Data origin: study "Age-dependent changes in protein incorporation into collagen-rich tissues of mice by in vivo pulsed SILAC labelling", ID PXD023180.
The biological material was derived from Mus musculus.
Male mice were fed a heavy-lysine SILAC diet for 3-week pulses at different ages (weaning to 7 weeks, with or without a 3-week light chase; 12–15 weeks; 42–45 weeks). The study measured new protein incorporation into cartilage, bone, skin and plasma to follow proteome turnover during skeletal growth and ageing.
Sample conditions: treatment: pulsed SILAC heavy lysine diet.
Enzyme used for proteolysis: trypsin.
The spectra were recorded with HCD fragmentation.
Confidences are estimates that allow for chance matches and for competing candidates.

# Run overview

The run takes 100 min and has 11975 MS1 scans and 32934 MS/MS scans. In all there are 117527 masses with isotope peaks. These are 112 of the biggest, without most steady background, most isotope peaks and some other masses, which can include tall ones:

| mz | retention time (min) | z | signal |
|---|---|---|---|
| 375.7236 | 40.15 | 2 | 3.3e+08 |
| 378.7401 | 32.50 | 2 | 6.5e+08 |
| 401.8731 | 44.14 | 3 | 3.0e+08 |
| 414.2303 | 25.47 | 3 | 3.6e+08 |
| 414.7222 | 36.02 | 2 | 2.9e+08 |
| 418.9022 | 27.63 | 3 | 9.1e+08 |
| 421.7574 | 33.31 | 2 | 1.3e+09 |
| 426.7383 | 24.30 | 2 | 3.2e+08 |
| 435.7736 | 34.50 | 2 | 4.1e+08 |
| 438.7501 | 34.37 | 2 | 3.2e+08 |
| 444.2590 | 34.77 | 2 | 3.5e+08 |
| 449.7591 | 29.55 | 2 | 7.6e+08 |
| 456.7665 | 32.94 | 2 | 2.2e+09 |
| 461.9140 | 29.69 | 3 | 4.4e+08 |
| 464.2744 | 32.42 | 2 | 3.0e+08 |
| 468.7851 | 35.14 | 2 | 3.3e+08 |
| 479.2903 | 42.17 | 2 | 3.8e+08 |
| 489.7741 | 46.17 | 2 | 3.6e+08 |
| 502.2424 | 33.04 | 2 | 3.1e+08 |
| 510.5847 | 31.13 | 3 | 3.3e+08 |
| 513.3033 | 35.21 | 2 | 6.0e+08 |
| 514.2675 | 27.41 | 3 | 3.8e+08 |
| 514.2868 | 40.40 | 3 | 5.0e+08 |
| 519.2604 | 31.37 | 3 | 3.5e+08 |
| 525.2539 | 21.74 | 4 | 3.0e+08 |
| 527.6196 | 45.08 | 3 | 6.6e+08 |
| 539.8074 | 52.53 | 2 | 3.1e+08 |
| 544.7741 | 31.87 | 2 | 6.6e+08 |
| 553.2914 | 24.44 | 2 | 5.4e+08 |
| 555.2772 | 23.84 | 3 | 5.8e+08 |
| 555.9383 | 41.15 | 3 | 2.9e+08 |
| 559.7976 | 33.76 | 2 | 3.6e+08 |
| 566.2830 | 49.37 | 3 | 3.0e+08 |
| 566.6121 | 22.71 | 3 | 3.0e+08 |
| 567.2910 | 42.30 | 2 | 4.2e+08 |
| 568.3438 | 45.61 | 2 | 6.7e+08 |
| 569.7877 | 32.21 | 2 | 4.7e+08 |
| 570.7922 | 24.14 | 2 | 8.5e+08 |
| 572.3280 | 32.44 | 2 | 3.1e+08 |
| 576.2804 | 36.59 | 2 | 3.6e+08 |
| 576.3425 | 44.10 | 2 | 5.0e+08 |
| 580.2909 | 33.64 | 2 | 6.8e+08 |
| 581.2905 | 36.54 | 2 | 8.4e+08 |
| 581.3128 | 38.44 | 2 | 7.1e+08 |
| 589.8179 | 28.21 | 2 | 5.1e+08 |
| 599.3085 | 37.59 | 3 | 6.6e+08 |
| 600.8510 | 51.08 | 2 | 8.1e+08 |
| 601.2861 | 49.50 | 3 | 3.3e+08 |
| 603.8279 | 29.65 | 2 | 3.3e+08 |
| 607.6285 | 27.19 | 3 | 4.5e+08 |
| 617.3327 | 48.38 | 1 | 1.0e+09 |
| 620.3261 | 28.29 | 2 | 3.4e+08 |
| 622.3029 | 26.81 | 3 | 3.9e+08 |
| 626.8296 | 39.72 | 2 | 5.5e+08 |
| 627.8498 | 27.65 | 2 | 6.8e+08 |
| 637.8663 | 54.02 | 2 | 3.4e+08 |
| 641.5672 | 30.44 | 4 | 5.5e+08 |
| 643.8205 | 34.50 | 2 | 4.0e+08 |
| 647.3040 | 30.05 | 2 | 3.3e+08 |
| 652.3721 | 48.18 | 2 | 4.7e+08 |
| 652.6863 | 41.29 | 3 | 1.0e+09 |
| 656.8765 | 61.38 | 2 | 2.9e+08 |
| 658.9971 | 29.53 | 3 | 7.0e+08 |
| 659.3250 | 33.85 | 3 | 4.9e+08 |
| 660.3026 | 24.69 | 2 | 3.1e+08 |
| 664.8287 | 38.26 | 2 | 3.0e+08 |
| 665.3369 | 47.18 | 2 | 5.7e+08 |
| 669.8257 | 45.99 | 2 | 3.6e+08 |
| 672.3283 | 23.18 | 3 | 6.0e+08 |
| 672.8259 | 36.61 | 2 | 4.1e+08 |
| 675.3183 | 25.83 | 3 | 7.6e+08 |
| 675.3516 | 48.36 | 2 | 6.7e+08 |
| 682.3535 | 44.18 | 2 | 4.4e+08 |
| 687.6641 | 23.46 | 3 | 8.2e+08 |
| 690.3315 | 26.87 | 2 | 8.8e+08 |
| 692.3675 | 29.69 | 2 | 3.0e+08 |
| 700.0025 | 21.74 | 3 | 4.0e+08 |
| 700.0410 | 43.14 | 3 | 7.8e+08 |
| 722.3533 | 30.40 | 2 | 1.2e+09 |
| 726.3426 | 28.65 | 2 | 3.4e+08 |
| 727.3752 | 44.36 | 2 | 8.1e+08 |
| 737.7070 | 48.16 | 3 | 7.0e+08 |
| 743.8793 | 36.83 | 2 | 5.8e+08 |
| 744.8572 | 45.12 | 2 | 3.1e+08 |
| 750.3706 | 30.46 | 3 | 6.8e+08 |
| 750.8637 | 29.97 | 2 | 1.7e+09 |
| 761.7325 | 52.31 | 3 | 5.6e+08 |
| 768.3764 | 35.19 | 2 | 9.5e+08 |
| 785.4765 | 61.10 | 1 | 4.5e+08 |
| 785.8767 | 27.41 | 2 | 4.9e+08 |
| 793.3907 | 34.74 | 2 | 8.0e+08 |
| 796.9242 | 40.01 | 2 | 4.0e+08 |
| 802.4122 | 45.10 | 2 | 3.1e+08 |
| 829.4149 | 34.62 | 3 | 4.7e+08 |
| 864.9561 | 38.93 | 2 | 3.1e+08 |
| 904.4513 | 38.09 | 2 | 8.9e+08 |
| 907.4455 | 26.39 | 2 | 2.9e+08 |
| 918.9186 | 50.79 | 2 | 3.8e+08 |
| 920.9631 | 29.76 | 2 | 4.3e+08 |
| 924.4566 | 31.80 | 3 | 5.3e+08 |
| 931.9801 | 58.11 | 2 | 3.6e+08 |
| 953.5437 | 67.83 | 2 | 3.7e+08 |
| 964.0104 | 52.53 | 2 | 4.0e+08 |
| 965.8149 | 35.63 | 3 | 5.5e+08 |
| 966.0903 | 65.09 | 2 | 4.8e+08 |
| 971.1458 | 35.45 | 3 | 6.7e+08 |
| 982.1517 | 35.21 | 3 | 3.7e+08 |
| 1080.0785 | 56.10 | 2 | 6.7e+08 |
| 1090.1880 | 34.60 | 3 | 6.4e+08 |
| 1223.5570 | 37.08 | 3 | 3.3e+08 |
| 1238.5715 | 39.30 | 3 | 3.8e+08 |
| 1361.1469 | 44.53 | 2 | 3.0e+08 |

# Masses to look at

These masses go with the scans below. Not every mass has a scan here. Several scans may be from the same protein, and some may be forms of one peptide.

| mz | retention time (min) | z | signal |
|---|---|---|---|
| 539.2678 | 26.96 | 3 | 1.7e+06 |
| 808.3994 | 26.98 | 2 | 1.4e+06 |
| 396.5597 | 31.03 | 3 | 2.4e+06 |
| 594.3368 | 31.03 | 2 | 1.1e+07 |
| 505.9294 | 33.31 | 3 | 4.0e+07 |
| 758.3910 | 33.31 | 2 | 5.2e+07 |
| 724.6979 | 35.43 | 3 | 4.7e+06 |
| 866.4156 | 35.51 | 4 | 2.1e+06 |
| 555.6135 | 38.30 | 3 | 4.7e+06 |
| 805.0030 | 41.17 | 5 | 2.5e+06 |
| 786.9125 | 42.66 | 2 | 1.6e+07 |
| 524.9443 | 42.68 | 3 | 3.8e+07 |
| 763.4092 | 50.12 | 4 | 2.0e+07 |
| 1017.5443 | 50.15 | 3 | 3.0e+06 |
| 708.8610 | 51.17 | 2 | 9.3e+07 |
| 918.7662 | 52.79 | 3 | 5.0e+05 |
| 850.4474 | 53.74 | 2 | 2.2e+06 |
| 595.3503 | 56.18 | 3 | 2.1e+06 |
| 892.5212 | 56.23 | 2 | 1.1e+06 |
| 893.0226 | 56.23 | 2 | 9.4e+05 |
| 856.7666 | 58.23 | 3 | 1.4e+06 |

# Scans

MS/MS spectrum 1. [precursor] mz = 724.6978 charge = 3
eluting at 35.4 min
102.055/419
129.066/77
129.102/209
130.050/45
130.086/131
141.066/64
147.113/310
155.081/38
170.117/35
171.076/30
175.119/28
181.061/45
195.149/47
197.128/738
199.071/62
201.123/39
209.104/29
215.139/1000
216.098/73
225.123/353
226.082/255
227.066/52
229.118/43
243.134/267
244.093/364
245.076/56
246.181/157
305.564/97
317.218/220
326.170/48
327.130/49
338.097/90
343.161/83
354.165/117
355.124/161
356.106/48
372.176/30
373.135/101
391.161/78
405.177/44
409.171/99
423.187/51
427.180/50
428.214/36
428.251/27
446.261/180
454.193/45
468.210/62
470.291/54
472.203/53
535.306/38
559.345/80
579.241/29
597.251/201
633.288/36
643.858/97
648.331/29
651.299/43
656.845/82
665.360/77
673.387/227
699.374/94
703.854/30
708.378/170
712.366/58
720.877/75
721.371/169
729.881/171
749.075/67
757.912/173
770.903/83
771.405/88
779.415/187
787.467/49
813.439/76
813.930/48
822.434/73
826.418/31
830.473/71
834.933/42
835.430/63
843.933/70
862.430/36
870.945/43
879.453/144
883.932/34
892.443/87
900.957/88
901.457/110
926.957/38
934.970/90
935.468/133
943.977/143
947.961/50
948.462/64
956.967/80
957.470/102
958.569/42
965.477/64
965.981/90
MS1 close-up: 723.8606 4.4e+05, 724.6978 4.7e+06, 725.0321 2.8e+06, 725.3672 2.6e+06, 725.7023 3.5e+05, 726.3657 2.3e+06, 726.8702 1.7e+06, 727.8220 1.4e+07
Interpretation: ELENEVENEQKR[+0.9840]NIEAVK (0.90)
From: Myosin-4 (Myh4, Q5SX39)
Assignments: a(1) = 102.055; y(1)-H2O = 129.102; y(1)-NH3 = 130.086; y(1) = 147.113; int. EV-CO = 201.123; a(2) = 215.139; int. EN-CO = 216.098; b(2)-H2O = 225.123; int. EN-H2O = 226.082; int. EV = 229.118; b(2) = 243.134; int. EN = 244.093; y(2) = 246.181; y(3) = 317.218; int. NEV = 343.161; b(3)-H2O = 354.165; int. ENE-H2O = 355.124; b(3) = 372.176; int. ENE = 373.135; int. NIEA = 428.214; y(4)-H2O = 428.251; y(4) = 446.261; b(4)-H2O = 468.210; int. ENEV = 472.203; y(9)-NH3^2 = 535.306; y(5) = 559.345; b(5)-H2O = 597.251; y(11)-NH3^2 = 656.845; y(11)^2 = 665.360; y(6) = 673.387; y(12)-H2O^2 = 720.877; y(12)-NH3^2 = 721.371; y(12)^2 = 729.881; y(13)-NH3^2 = 770.903; y(13)-NH3^2+i = 771.405; y(13)^2 = 779.415; y(7)-NH3 = 813.439; y(7) = 830.473; y(14)-H2O^2 = 834.933; y(14)-NH3^2 = 835.430; y(14)^2 = 843.933; y(15)-NH3^2 = 892.443; y(15)^2 = 900.957; y(15)^2+i = 901.457; y(16)-NH3^2 = 956.967; y(16)-NH3^2+i = 957.470; y(8) = 958.569; y(16)^2 = 965.477; y(16)^2+i = 965.981

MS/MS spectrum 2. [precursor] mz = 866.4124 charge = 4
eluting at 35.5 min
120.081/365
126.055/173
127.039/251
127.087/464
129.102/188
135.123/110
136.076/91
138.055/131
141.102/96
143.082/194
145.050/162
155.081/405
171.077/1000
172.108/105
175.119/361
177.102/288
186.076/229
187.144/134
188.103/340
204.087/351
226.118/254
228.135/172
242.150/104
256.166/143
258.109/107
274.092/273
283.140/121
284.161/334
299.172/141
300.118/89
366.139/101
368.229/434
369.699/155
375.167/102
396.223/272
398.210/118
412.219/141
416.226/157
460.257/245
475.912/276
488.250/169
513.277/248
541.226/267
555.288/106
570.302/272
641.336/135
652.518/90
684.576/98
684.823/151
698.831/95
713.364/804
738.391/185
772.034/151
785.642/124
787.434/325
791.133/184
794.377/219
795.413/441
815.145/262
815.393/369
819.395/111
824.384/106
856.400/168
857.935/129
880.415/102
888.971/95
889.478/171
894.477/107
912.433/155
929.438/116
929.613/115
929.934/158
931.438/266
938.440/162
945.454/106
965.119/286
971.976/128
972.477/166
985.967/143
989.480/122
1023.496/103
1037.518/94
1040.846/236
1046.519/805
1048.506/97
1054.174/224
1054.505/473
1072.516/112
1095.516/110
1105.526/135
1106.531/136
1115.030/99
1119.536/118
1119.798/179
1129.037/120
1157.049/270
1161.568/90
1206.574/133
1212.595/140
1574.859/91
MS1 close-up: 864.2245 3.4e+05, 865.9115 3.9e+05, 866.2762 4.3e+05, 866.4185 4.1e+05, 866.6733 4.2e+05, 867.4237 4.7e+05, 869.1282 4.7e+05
Interpretation: no reliable match

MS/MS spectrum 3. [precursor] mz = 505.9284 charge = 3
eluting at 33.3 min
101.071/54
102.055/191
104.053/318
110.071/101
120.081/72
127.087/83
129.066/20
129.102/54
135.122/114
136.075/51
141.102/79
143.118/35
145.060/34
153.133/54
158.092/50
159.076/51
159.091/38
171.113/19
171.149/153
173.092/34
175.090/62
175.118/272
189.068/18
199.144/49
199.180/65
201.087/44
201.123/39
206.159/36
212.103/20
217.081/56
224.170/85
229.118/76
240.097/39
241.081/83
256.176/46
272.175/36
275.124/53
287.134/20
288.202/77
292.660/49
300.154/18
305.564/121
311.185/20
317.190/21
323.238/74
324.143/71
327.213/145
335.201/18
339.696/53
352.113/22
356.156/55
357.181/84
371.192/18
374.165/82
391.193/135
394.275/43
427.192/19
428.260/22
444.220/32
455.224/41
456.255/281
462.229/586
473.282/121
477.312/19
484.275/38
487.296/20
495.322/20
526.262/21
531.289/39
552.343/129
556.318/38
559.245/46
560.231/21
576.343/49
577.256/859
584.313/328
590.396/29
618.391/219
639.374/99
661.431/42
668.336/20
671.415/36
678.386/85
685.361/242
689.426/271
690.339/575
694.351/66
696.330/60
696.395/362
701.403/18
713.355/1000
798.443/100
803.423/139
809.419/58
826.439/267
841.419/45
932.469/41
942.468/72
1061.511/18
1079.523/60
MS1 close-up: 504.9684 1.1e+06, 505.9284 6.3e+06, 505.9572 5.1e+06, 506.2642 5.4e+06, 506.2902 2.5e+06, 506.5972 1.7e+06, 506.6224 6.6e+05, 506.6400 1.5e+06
Interpretation: RVAEQELLDASER (0.99)
From: Myosin-4 (Myh4, Q5SX39)
Assignments: immonium Q = 101.071; immonium E = 102.055; b(2)-NH3^2 = 120.081; int. VA-CO = 143.118; y(1)-NH3 = 158.092; int. AS = 159.076; int. VA = 171.113; int. AE-CO = 173.092; y(1) = 175.118; int. AE = 201.087; int. LD-CO = 201.123; int. SE = 217.081; int. LD = 229.118; b(2) = 256.176; y(2)-NH3 = 287.134; b(5)^2 = 292.660; int. VAE = 300.154; b(3) = 327.213; b(6)^2 = 357.181; int. QEL = 371.192; y(3)-NH3 = 374.165; y(3) = 391.193; a(4) = 428.260; y(4)-H2O = 444.220; b(4) = 456.255; y(4) = 462.229; int. QELL = 484.275; a(5) = 556.318; y(5)-H2O = 559.245; y(5)-NH3 = 560.231; y(5) = 577.256; b(5) = 584.313; a(6) = 685.361; y(6) = 690.339; b(6)-NH3 = 696.330; b(6) = 713.355; a(7) = 798.443; y(7) = 803.423; b(7)-NH3 = 809.419; b(7) = 826.439; y(8) = 932.469

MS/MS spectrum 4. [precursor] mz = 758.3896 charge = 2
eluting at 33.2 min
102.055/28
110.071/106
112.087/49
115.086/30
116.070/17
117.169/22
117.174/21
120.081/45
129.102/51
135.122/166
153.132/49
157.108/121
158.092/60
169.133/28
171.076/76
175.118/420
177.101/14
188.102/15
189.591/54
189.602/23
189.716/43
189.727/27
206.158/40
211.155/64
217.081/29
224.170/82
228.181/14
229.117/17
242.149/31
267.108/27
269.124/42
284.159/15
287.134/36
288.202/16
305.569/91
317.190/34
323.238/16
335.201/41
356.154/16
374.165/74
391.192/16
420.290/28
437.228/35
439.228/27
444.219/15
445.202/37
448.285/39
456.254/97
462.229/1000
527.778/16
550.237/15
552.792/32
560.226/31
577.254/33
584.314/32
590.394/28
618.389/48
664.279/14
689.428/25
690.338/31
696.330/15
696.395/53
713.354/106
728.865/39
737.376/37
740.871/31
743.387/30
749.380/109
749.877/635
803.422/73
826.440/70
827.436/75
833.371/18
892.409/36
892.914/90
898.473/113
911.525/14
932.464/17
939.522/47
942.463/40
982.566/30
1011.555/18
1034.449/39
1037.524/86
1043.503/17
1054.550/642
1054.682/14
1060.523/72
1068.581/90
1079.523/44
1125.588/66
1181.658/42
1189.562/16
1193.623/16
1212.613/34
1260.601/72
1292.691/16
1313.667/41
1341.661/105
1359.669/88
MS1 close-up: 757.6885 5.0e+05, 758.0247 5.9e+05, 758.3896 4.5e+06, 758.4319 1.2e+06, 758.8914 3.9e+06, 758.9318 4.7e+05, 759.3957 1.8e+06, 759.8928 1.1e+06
The same neutral mass as scan 3, in a different charge state and at about the same time. Shared peaks include scan 3's b(7), y(1), y(3), y(4), y(5), y(6), y(7) and y(8).
Interpretation: RVAEQELLDASER (0.99)
From: Myosin-4 (Myh4, Q5SX39)
Assignments: immonium E = 102.055; immonium R-NH3 = 112.087; y(1)-H2O = 157.108; y(1)-NH3 = 158.092; y(1) = 175.118; int. SE = 217.081; a(2) = 228.181; int. LD = 229.117; y(2)-NH3 = 287.134; y(3)-NH3 = 374.165; y(3) = 391.192; b(4)-NH3 = 439.228; y(4)-H2O = 444.219; y(4)-NH3 = 445.202; b(4) = 456.254; y(4) = 462.229; b(9)^2 = 527.778; y(5)-NH3 = 560.226; y(5) = 577.254; b(5) = 584.314; y(6) = 690.338; b(6)-NH3 = 696.330; b(6) = 713.354; precursor-H2O^2 = 749.380; precursor-NH3^2 = 749.877; y(7) = 803.422; b(7) = 826.440; a(8) = 911.525; y(8) = 932.464; b(8) = 939.522; b(9)-NH3 = 1037.524; y(9)-NH3 = 1043.503; b(9) = 1054.550; y(9) = 1060.523; b(10) = 1125.588; y(10) = 1189.562; b(11) = 1212.613; y(11) = 1260.601; a(12) = 1313.667; b(12) = 1341.661; y(12) = 1359.669

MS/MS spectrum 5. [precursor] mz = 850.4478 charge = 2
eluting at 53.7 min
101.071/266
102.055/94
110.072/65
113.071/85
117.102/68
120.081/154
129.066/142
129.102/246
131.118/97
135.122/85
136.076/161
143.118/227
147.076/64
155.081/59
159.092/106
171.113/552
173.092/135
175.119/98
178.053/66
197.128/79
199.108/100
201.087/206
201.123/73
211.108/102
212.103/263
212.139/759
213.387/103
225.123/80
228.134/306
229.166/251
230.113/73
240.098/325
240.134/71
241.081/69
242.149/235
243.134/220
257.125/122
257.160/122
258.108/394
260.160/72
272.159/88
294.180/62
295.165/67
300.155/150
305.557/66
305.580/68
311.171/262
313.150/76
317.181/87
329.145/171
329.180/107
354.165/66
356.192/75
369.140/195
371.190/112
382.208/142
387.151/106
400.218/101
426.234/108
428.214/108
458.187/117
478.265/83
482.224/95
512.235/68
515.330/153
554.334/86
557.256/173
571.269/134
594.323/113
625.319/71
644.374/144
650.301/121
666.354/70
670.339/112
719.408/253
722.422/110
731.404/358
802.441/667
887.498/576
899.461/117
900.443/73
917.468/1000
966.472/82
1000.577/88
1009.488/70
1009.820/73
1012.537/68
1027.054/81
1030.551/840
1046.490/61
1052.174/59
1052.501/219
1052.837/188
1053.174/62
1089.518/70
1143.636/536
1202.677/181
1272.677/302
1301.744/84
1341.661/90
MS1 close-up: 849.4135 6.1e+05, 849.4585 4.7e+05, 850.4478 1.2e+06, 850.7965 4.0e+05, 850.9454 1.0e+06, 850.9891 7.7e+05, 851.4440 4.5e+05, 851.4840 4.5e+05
Interpretation: VAEQELLDASERVQL (0.99)
From: Myosin-4 (Myh4, Q5SX39)
Assignments: immonium Q = 101.071; immonium E = 102.055; a(2) = 143.118; b(2) = 171.113; y(2)-H2O = 242.149; y(2)-NH3 = 243.134; y(2) = 260.160; a(3) = 272.159; b(3) = 300.155; int. AEQ = 329.145; int. EQE-H2O = 369.140; int. QEL = 371.190; int. EQE = 387.151; a(4) = 400.218; b(4) = 428.214; int. AEQE = 458.187; y(4) = 515.330; b(5) = 557.256; y(5) = 644.374; b(6) = 670.339; y(6) = 731.404; y(7) = 802.441; y(8)-H2O = 899.461; y(8)-NH3 = 900.443; y(8) = 917.468; y(9)-H2O = 1012.537; y(9) = 1030.551; y(10) = 1143.636; y(11) = 1272.677; b(12) = 1341.661

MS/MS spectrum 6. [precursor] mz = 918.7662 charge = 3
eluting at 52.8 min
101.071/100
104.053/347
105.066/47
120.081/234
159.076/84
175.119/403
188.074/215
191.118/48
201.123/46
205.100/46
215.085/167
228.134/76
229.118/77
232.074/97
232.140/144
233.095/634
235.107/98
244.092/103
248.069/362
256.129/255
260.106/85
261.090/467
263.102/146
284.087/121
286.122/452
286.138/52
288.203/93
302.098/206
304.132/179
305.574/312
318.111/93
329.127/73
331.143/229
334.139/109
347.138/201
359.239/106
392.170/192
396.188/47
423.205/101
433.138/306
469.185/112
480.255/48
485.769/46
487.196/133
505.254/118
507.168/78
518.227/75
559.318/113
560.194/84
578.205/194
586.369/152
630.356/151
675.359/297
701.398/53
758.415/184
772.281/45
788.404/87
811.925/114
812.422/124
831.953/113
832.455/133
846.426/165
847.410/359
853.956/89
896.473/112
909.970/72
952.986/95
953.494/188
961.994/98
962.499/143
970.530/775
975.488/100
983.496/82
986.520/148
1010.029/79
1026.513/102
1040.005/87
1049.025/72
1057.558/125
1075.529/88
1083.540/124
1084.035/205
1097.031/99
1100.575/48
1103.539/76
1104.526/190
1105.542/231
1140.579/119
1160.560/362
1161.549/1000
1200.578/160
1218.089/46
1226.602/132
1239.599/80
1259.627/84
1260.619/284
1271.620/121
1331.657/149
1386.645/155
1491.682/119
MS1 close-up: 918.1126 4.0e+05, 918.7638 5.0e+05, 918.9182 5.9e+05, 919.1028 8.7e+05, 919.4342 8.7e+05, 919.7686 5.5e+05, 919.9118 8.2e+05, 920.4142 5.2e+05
Interpretation: MEGDLNEMEIQLNHAN[+0.9840]RQAAEAIR (0.50); MEGDLNEMEIQLNHANR[+0.9840]QAAEAIR (0.15); MEGDLNEMEIQLN[+0.9840]HANRQAAEAIR (0.10)
The peaks do not settle the modification site.
From: Myosin-4 (Myh4, Q5SX39), if the peptide is right
Assignments, taking the likeliest candidate: immonium Q = 101.071; immonium M = 104.053; y(1) = 175.119; a(2) = 233.095; b(2) = 261.090; int. EGD-H2O = 284.087; int. GDL = 286.138; y(2) = 288.203; int. EGD = 302.098; b(3) = 318.111; y(3) = 359.239; b(4) = 433.138; y(5) = 559.318; y(6) = 630.356; y(7) = 758.415; b(7)-NH3 = 772.281; y(14)-NH3^2 = 788.404; y(17)^2 = 983.496; y(10) = 1100.575

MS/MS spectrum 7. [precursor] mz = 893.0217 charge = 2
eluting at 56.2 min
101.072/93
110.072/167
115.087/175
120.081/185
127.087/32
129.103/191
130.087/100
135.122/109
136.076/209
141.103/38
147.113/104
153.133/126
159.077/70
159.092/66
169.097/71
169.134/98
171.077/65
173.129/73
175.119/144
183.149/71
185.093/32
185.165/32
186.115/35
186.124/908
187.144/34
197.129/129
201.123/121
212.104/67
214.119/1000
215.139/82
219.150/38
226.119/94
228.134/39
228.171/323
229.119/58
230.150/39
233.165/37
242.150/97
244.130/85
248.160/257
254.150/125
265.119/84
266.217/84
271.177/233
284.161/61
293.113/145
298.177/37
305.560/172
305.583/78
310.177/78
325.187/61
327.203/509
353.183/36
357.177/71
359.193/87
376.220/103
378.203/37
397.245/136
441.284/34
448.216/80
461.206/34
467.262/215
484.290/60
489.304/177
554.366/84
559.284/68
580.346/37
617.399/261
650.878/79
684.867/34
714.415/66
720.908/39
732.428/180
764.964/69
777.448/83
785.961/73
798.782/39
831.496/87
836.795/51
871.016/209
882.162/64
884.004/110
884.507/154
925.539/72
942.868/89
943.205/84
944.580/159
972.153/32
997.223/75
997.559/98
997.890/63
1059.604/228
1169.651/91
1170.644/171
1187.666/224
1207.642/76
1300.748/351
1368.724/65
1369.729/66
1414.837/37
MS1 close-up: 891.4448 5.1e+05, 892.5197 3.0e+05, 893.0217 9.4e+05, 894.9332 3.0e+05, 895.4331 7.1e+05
Interpretation: N[+0.9840]VLRLQDLVDKLQTK as its M+1 isotope (0.90)
From: Myosin-4 (Myh4, Q5SX39)
Assignments: immonium Q = 101.072; y(1)-H2O = 129.103; y(1)-NH3 = 130.087; y(1) = 147.113; y(2)-H2O = 230.150; y(2) = 248.160; b(3)-H2O = 310.177; int. LQD = 357.177; y(3)-NH3 = 359.193; y(3) = 376.220; b(4)-NH3 = 467.262; b(4) = 484.290; y(4) = 489.304; b(5)-NH3 = 580.346; y(5) = 617.399; y(11)^2 = 650.878; y(6)-H2O = 714.415; y(6) = 732.428; y(7) = 831.496; precursor-NH3^2 = 884.004; precursor-NH3^2+i = 884.507; y(8) = 944.580; y(9) = 1059.604; y(10)-H2O = 1169.651; y(10)-NH3 = 1170.644; y(10) = 1187.666; y(11) = 1300.748

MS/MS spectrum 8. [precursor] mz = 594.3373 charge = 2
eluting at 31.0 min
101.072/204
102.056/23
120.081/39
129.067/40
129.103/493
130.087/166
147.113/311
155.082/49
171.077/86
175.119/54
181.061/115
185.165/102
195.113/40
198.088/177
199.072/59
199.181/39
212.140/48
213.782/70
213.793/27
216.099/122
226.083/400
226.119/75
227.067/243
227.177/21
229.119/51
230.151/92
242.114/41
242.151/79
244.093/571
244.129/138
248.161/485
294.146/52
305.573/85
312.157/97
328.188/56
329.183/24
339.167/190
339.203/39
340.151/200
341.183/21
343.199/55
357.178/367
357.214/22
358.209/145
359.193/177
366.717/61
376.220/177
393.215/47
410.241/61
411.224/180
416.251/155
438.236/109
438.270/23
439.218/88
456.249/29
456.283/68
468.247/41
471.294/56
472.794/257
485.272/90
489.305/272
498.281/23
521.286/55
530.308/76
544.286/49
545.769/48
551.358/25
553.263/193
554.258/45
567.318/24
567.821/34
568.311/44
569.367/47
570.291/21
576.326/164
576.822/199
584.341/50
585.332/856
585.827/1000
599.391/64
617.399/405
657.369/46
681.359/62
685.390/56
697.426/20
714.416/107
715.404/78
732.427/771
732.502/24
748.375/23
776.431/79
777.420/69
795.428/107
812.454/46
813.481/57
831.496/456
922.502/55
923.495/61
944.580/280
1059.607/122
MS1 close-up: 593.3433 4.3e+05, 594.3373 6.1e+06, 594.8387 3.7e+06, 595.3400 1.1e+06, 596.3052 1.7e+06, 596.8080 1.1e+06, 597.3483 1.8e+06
Interpretation: QDLVDKLQTK (0.99)
From: Myosin-4 (Myh4, Q5SX39)
Assignments: a(1) = 101.072; y(1)-H2O = 129.103; y(1)-NH3 = 130.087; y(1) = 147.113; a(2) = 216.099; b(2)-H2O = 226.083; b(2)-NH3 = 227.067; int. DL = 229.119; y(2)-H2O = 230.151; int. LQ = 242.151; b(2) = 244.093; int. DK = 244.129; y(2) = 248.161; int. DLV = 328.188; a(3) = 329.183; b(3)-H2O = 339.167; b(3)-NH3 = 340.151; b(6)-H2O^2 = 341.183; int. VDK = 343.199; b(3) = 357.178; int. DKL = 357.214; y(3)-H2O = 358.209; y(3)-NH3 = 359.193; y(6)^2 = 366.717; y(3) = 376.220; y(7)^2 = 416.251; b(4)-H2O = 438.236; b(4)-NH3 = 439.218; b(4) = 456.249; int. LVDK = 456.283; y(4)-H2O = 471.294; y(8)^2 = 472.794; int. DKLQ = 485.272; y(4) = 489.305; b(9)^2 = 521.286; y(9)^2 = 530.308; b(5)-H2O = 553.263; precursor-H2O^2 = 585.332; precursor-NH3^2 = 585.827; y(5)-H2O = 599.391; y(5) = 617.399; b(6)-H2O = 681.359; y(6)-H2O = 714.416; y(6)-NH3 = 715.404; y(6) = 732.427; b(7)-NH3 = 795.428; b(7) = 812.454; y(7)-H2O = 813.481; y(7) = 831.496; b(8)-H2O = 922.502; y(8) = 944.580; y(9) = 1059.607

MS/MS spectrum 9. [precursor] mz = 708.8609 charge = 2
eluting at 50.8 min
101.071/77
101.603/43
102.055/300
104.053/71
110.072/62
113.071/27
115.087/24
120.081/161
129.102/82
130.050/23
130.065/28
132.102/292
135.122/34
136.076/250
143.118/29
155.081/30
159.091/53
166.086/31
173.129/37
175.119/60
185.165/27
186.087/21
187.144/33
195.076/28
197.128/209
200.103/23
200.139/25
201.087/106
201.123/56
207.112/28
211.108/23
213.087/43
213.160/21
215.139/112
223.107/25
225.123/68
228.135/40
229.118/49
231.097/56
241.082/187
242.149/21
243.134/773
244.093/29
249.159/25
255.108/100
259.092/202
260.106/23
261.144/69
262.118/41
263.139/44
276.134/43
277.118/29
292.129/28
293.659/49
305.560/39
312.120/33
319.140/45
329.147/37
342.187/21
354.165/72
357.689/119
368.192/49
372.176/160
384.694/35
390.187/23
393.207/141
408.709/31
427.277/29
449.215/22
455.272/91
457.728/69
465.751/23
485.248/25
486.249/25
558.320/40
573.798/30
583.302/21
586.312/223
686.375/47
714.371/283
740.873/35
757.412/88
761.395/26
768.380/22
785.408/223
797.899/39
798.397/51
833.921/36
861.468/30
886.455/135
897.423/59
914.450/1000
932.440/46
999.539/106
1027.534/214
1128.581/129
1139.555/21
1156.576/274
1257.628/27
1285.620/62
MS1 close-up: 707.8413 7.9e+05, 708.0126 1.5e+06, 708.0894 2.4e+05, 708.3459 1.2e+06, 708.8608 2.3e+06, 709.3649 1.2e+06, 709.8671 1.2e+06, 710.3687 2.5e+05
Interpretation: RANLMQAEIEEL (0.99)
From: Myosin-4 (Myh4, Q5SX39)
Assignments: immonium Q = 101.071; immonium E = 102.055; immonium M = 104.053; y(1) = 132.102; int. AN = 186.087; int. QA = 200.103; int. NL-CO = 200.139; int. AE = 201.087; int. NL = 228.135; int. EE-CO = 231.097; int. EE-H2O = 241.082; y(2)-H2O = 243.134; int. EE = 259.092; int. MQ = 260.106; y(2) = 261.144; int. QAE = 329.147; b(3) = 342.187; b(6)^2 = 357.689; y(3)-H2O = 372.176; b(7)-NH3^2 = 384.694; y(3) = 390.187; b(7)^2 = 393.207; a(4) = 427.277; b(8)-NH3^2 = 449.215; b(4) = 455.272; b(8)^2 = 457.728; a(5) = 558.320; b(5) = 586.312; a(6) = 686.375; b(6) = 714.371; a(7) = 757.412; b(7)-NH3 = 768.380; b(7) = 785.408; a(8) = 886.455; b(8)-NH3 = 897.423; b(8) = 914.450; a(9) = 999.539; b(9) = 1027.534; a(10) = 1128.581; b(10)-NH3 = 1139.555; b(10) = 1156.576; a(11) = 1257.628; b(11) = 1285.620

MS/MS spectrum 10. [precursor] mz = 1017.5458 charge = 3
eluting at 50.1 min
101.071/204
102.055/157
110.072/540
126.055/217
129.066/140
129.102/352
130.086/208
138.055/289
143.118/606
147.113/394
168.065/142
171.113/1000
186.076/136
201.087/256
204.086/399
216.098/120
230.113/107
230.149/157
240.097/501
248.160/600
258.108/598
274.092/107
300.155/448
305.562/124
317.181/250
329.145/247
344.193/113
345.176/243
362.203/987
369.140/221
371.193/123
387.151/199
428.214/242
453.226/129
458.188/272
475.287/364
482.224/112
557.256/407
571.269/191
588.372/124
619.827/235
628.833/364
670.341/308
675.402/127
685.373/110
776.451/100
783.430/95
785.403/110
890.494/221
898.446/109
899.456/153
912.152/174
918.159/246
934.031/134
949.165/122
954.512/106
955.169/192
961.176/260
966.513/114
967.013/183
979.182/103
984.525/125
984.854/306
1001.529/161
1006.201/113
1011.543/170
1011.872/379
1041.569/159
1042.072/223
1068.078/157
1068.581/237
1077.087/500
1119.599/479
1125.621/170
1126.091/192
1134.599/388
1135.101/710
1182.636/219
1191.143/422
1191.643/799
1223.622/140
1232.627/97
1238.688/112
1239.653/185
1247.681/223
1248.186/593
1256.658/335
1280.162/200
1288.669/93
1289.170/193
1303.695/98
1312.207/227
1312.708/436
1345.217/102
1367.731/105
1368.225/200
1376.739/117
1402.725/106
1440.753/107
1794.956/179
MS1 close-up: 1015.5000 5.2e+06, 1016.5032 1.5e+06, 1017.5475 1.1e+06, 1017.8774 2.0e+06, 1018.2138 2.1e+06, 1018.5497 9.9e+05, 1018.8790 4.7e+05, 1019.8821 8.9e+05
Against scan 5, the neutral mass is about 1350.73 Da heavier. Recurring here: that scan's b(2), b(3), b(4), b(5) and b(6).
Interpretation: VAEQELLDASERVQLLHTQNTSLINTK (0.99)
From: Myosin-4 (Myh4, Q5SX39)
Assignments: immonium Q = 101.071; immonium E = 102.055; immonium H = 110.072; y(1)-H2O = 129.102; y(1)-NH3 = 130.086; a(2) = 143.118; y(1) = 147.113; b(2) = 171.113; int. AE = 201.087; int. NT = 216.098; int. TQ = 230.113; y(2)-H2O = 230.149; int. EQ-H2O = 240.097; y(2) = 248.160; int. EQ = 258.108; b(3) = 300.155; int. AEQ = 329.145; y(3)-H2O = 344.193; y(3)-NH3 = 345.176; y(3) = 362.203; int. EQE-H2O = 369.140; int. QEL = 371.193; int. EQE = 387.151; b(4) = 428.214; int. AEQE = 458.188; y(4) = 475.287; b(5) = 557.256; y(5) = 588.372; y(11)-H2O^2 = 619.827; y(11)^2 = 628.833; b(6) = 670.341; y(6) = 675.402; y(12)^2 = 685.373; y(7) = 776.451; b(7) = 783.430; y(8) = 890.494; b(8) = 898.446; b(17)^2 = 966.513; b(17)^2+i = 967.013; y(26)^3 = 984.525; y(26)^3+i = 984.854; y(9)-NH3 = 1001.529; precursor-H2O^3 = 1011.543; precursor-NH3^3 = 1011.872; y(18)^2 = 1041.569; y(18)^2+i = 1042.072; y(19)-H2O^2 = 1068.078; y(19)-NH3^2 = 1068.581; y(19)^2 = 1077.087; y(10) = 1119.599; y(20)-NH3^2 = 1126.091; y(20)^2 = 1134.599; y(20)^2+i = 1135.101; y(21)-NH3^2 = 1182.636; y(21)^2 = 1191.143; y(21)^2+i = 1191.643; b(22)-NH3^2 = 1223.622; y(22)-H2O^2 = 1238.688; y(22)^2 = 1247.681; y(22)^2+i = 1248.186; y(11) = 1256.658; b(23)-NH3^2 = 1280.162; b(23)^2 = 1288.669; b(23)^2+i = 1289.170; y(23)-NH3^2 = 1303.695; y(23)^2 = 1312.207; y(23)^2+i = 1312.708; b(24)^2 = 1345.217; y(24)-NH3^2 = 1367.731; y(24)-NH3^2+i = 1368.225; b(16) = 1794.956

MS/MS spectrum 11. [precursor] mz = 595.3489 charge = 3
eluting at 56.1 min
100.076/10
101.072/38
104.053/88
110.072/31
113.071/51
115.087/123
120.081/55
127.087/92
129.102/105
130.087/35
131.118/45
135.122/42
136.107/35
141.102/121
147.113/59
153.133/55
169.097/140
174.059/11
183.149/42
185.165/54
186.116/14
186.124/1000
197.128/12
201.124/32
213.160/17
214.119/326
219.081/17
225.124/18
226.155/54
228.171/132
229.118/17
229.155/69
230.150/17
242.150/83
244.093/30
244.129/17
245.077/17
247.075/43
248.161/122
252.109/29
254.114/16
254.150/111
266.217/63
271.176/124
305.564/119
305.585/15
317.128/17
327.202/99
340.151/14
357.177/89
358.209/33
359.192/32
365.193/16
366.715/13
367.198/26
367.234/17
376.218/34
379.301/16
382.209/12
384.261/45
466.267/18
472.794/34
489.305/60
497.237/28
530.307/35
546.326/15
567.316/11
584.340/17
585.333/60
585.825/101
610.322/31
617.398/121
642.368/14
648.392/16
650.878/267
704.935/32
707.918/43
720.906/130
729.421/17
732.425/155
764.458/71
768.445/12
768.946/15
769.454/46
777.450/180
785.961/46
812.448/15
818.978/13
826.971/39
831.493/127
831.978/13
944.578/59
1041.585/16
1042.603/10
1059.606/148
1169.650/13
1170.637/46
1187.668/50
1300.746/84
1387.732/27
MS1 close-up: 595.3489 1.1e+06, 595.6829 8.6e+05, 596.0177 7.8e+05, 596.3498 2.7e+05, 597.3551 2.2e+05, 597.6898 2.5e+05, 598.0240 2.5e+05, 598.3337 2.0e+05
Compared with scan 8, the neutral mass is about 596.36 Da heavier. The peaks in common include that scan's y(5), y(6), y(6)^2, y(7), y(8), y(8)^2, y(9) and y(9)^2.
Interpretation: NVLR[+0.9840]LQDLVDKLQTK (0.90)
From: Myosin-4 (Myh4, Q5SX39)
Assignments: immonium Q = 101.072; y(1)-H2O = 129.102; y(1)-NH3 = 130.087; y(1) = 147.113; int. VL-CO = 185.165; a(2) = 186.124; int. DL-CO = 201.124; int. VL = 213.160; b(2) = 214.119; int. DL = 229.118; y(2)-H2O = 230.150; int. LQ = 242.150; int. QD = 244.093; int. DK = 244.129; y(2) = 248.161; int. LR[+0.9840] = 271.176; b(3) = 327.202; int. LQD = 357.177; y(3)-H2O = 358.209; y(3)-NH3 = 359.192; y(6)^2 = 366.715; y(3) = 376.218; int. LR[+0.9840]L = 384.261; y(8)^2 = 472.794; y(4) = 489.305; y(9)^2 = 530.307; y(10)-H2O^2 = 585.333; y(10)-NH3^2 = 585.825; y(5) = 617.398; y(11)-NH3^2 = 642.368; y(11)^2 = 650.878; y(12)-NH3^2 = 720.906; y(12)^2 = 729.421; y(6) = 732.425; b(13)^2 = 768.946; y(13)-NH3^2 = 777.450; y(13)^2 = 785.961; y(7) = 831.493; y(8) = 944.578; y(9)-H2O = 1041.585; y(9) = 1059.606; y(10)-H2O = 1169.650; y(10)-NH3 = 1170.637; y(10) = 1187.668; y(11) = 1300.746

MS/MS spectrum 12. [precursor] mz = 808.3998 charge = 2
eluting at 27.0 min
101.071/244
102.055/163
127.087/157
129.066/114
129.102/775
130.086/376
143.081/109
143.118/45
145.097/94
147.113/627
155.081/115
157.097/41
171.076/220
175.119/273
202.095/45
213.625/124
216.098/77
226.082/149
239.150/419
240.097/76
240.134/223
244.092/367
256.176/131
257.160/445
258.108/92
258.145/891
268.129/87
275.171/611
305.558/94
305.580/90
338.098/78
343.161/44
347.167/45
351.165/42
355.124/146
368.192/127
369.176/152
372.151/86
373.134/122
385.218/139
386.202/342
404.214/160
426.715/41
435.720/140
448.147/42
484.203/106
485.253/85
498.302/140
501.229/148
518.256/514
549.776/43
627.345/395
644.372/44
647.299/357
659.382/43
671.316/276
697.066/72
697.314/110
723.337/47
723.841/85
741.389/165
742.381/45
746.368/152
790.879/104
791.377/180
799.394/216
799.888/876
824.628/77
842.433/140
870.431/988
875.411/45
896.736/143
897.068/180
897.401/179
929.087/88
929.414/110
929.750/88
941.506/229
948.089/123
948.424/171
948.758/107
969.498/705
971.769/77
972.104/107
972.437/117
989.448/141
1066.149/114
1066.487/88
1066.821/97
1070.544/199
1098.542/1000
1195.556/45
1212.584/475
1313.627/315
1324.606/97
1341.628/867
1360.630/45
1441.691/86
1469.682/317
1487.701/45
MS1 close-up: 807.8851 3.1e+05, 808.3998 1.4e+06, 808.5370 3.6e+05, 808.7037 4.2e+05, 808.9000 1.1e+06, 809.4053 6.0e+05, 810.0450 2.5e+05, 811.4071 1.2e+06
Interpretation: VRELENEVENEQK (0.99)
From: Myosin-4 (Myh4, Q5SX39)
Assignments: immonium Q = 101.071; immonium E = 102.055; y(1)-H2O = 129.102; y(1)-NH3 = 130.086; y(1) = 147.113; int. EN-CO = 216.098; int. EN-H2O = 226.082; b(2)-NH3 = 239.150; int. EQ-H2O = 240.097; int. EN = 244.092; b(2) = 256.176; y(2)-H2O = 257.160; int. EQ = 258.108; y(2)-NH3 = 258.145; y(2) = 275.171; int. NEV = 343.161; int. ENE-H2O = 355.124; b(3)-NH3 = 368.192; int. NEQ = 372.151; int. ENE = 373.134; b(3) = 385.218; y(3)-H2O = 386.202; y(3) = 404.214; b(7)-H2O^2 = 426.715; b(7)^2 = 435.720; b(8)^2 = 485.253; b(4) = 498.302; y(4)-NH3 = 501.229; y(4) = 518.256; b(9)^2 = 549.776; b(5) = 627.345; y(5) = 647.299; b(11)^2 = 671.316; b(6) = 741.389; y(6) = 746.368; precursor-H2O^2 = 799.394; precursor-NH3^2 = 799.888; a(7) = 842.433; b(7) = 870.431; y(7) = 875.411; a(8) = 941.506; b(8) = 969.498; y(8) = 989.448; a(9) = 1070.544; b(9) = 1098.542; b(10)-NH3 = 1195.556; b(10) = 1212.584; a(11) = 1313.627; b(11)-NH3 = 1324.606; b(11) = 1341.628; y(11) = 1360.630; a(12) = 1441.691; b(12) = 1469.682

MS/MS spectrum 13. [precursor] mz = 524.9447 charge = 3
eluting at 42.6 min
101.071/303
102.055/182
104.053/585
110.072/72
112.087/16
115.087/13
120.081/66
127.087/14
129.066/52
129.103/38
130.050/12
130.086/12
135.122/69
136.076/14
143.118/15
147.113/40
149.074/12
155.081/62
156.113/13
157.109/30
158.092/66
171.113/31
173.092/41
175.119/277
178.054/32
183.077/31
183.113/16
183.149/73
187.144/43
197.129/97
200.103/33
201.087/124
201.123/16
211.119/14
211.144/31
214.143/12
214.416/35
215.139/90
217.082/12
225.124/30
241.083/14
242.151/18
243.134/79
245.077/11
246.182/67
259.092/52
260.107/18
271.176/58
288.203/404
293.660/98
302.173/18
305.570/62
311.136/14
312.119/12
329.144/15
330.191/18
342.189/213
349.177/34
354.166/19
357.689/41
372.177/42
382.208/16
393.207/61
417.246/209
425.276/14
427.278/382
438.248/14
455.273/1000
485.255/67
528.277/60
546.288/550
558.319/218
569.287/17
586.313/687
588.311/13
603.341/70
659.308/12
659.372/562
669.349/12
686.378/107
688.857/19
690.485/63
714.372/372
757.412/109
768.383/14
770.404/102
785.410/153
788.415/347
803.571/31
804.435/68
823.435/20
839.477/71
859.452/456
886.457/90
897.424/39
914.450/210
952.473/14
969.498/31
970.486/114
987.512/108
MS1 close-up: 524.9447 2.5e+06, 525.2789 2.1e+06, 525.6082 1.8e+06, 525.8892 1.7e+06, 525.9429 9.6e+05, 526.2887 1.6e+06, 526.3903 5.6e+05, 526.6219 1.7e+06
Relative to scan 9, the neutral mass is about 156.11 Da heavier. Shared peaks include that scan's b(3), b(4), b(5), b(6), b(6)^2, b(7), b(7)^2 and b(8). Moved by the same mass: that scan's y(1) to 288.203 (y(2) here), y(2) to 417.246 (y(3) here), y(3) to 546.288 (y(4) here).
Interpretation: RANLMQAEIEELR (0.99)
From: Myosin-4 (Myh4, Q5SX39)
Assignments: immonium Q = 101.071; immonium E = 102.055; immonium M = 104.053; immonium R-NH3 = 112.087; y(1)-H2O = 157.109; y(1)-NH3 = 158.092; int. AE-CO = 173.092; y(1) = 175.119; int. AE-H2O = 183.077; int. QA = 200.103; int. AE = 201.087; b(2)-NH3 = 211.119; int. EI-CO = 215.139; int. EI-H2O = 225.124; int. EE-H2O = 241.083; int. EI = 243.134; int. EE = 259.092; int. MQ = 260.107; y(2)-NH3 = 271.176; y(2) = 288.203; b(5)^2 = 293.660; int. QAE-H2O = 311.136; int. QAE = 329.144; y(5)^2 = 330.191; b(3) = 342.189; b(6)-NH3^2 = 349.177; int. EIE-H2O = 354.166; b(6)^2 = 357.689; int. EIE = 372.177; b(7)^2 = 393.207; y(3) = 417.246; a(4) = 427.278; b(4)-NH3 = 438.248; b(4) = 455.273; y(8)-H2O^2 = 485.255; y(4)-H2O = 528.277; y(4) = 546.288; a(5) = 558.319; b(5)-NH3 = 569.287; b(5) = 586.313; y(5) = 659.372; a(6) = 686.378; b(6) = 714.372; a(7) = 757.412; b(7)-NH3 = 768.383; y(6)-H2O = 770.404; b(7) = 785.410; y(6) = 788.415; y(7) = 859.452; a(8) = 886.457; b(8)-NH3 = 897.424; b(8) = 914.450; y(8)-H2O = 969.498; y(8)-NH3 = 970.486; y(8) = 987.512

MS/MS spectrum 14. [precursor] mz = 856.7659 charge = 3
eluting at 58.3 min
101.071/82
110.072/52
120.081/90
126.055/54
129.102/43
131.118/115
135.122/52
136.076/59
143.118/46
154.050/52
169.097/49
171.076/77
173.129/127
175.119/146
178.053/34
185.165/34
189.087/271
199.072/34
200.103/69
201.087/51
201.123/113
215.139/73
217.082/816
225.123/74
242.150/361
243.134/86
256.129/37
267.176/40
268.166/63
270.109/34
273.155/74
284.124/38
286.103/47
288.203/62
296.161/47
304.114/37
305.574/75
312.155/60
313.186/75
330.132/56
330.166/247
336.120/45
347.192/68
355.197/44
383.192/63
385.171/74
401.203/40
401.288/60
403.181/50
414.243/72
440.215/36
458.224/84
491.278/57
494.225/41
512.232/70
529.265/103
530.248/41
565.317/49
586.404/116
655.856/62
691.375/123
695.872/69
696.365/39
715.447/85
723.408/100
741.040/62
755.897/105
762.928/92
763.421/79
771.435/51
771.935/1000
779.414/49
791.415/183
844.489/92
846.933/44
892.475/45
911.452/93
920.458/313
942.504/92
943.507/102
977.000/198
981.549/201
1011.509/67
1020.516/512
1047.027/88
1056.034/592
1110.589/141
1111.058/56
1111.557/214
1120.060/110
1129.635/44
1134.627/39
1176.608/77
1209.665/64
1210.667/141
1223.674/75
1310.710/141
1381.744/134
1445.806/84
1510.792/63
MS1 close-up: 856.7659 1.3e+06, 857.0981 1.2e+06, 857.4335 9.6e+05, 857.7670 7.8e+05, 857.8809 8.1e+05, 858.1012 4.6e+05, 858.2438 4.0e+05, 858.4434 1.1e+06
Interpretation: SELQASLEEAEASLEHEEGKILR (0.99)
From: Myosin-4 (Myh4, Q5SX39)
Assignments: immonium Q = 101.071; immonium H = 110.072; int. SL-CO = 173.129; y(1) = 175.119; a(2) = 189.087; b(2)-H2O = 199.072; int. QA = 200.103; int. EA = 201.087; int. SL = 201.123; int. EL-CO = 215.139; b(2) = 217.082; int. EL-H2O = 225.123; int. LQ = 242.150; int. EL = 243.134; y(2) = 288.203; b(3)-H2O = 312.155; int. LQA = 313.186; int. EEA = 330.132; b(3) = 330.166; int. ASLE = 401.203; y(3) = 401.288; b(4)-H2O = 440.215; b(4) = 458.224; y(8)^2 = 491.278; b(5)-NH3 = 512.232; b(5) = 529.265; y(5) = 586.404; y(11)^2 = 655.856; y(12)^2 = 691.375; y(6) = 715.447; y(13)^2 = 755.897; y(14)^2 = 791.415; y(7) = 844.489; y(15)-H2O^2 = 846.933; y(16)-H2O^2 = 911.452; y(16)^2 = 920.458; y(17)^2 = 977.000; y(8) = 981.549; y(18)-H2O^2 = 1011.509; y(18)^2 = 1020.516; y(19)-H2O^2 = 1047.027; y(19)^2 = 1056.034; y(9) = 1110.589; y(20)-H2O^2 = 1111.058; y(20)-NH3^2 = 1111.557; y(20)^2 = 1120.060; y(21)^2 = 1176.608; y(10) = 1223.674; y(11) = 1310.710; y(12) = 1381.744; y(13) = 1510.792

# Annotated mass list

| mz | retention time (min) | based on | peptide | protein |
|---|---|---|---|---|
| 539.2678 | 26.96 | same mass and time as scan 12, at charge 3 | VRELENEVENEQK | Myh4 |
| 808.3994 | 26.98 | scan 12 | VRELENEVENEQK | Myh4 |
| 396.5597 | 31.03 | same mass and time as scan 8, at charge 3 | QDLVDKLQTK | Myh4 |
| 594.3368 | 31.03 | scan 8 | QDLVDKLQTK | Myh4 |
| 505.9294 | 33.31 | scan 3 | RVAEQELLDASER | Myh4 |
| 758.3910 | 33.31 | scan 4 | RVAEQELLDASER | Myh4 |
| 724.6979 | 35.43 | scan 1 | ELENEVENEQKR[+0.9840]NIEAVK | Myh4 |
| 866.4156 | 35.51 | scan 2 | no label | - |
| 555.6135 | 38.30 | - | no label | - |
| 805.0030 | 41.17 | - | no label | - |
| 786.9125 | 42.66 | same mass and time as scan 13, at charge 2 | RANLMQAEIEELR | Myh4 |
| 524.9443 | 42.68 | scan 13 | RANLMQAEIEELR | Myh4 |
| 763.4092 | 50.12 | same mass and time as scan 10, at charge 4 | VAEQELLDASERVQLLHTQNTSLINTK | Myh4 |
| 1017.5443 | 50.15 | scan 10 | VAEQELLDASERVQLLHTQNTSLINTK | Myh4 |
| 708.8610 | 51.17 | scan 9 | RANLMQAEIEEL | Myh4 |
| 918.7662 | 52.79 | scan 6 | MEGDLNEMEIQLNHAN[+0.9840]RQAAEAIR (uncertain) | Myh4, if the peptide is right |
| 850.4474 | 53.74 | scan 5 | VAEQELLDASERVQL | Myh4 |
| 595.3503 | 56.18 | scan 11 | NVLR[+0.9840]LQDLVDKLQTK | Myh4 |
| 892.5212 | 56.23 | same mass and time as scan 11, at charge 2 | NVLR[+0.9840]LQDLVDKLQTK | Myh4 |
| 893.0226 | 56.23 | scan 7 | N[+0.9840]VLRLQDLVDKLQTK as its M+1 isotope | Myh4 |
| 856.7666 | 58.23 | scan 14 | SELQASLEEAEASLEHEEGKILR | Myh4 |

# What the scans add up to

- Scans 1, 3, 4, 5, 7, 8, 9, 10, 11, 12, 13 and 14: 10 peptides of Myosin-4 (Myh4, Q5SX39). These scans cover residues 1542-1564, 1681-1693, 1704-1731, 1823-1842 and 1864-1878 of its 1939 residues. Scan 6 may belong here too.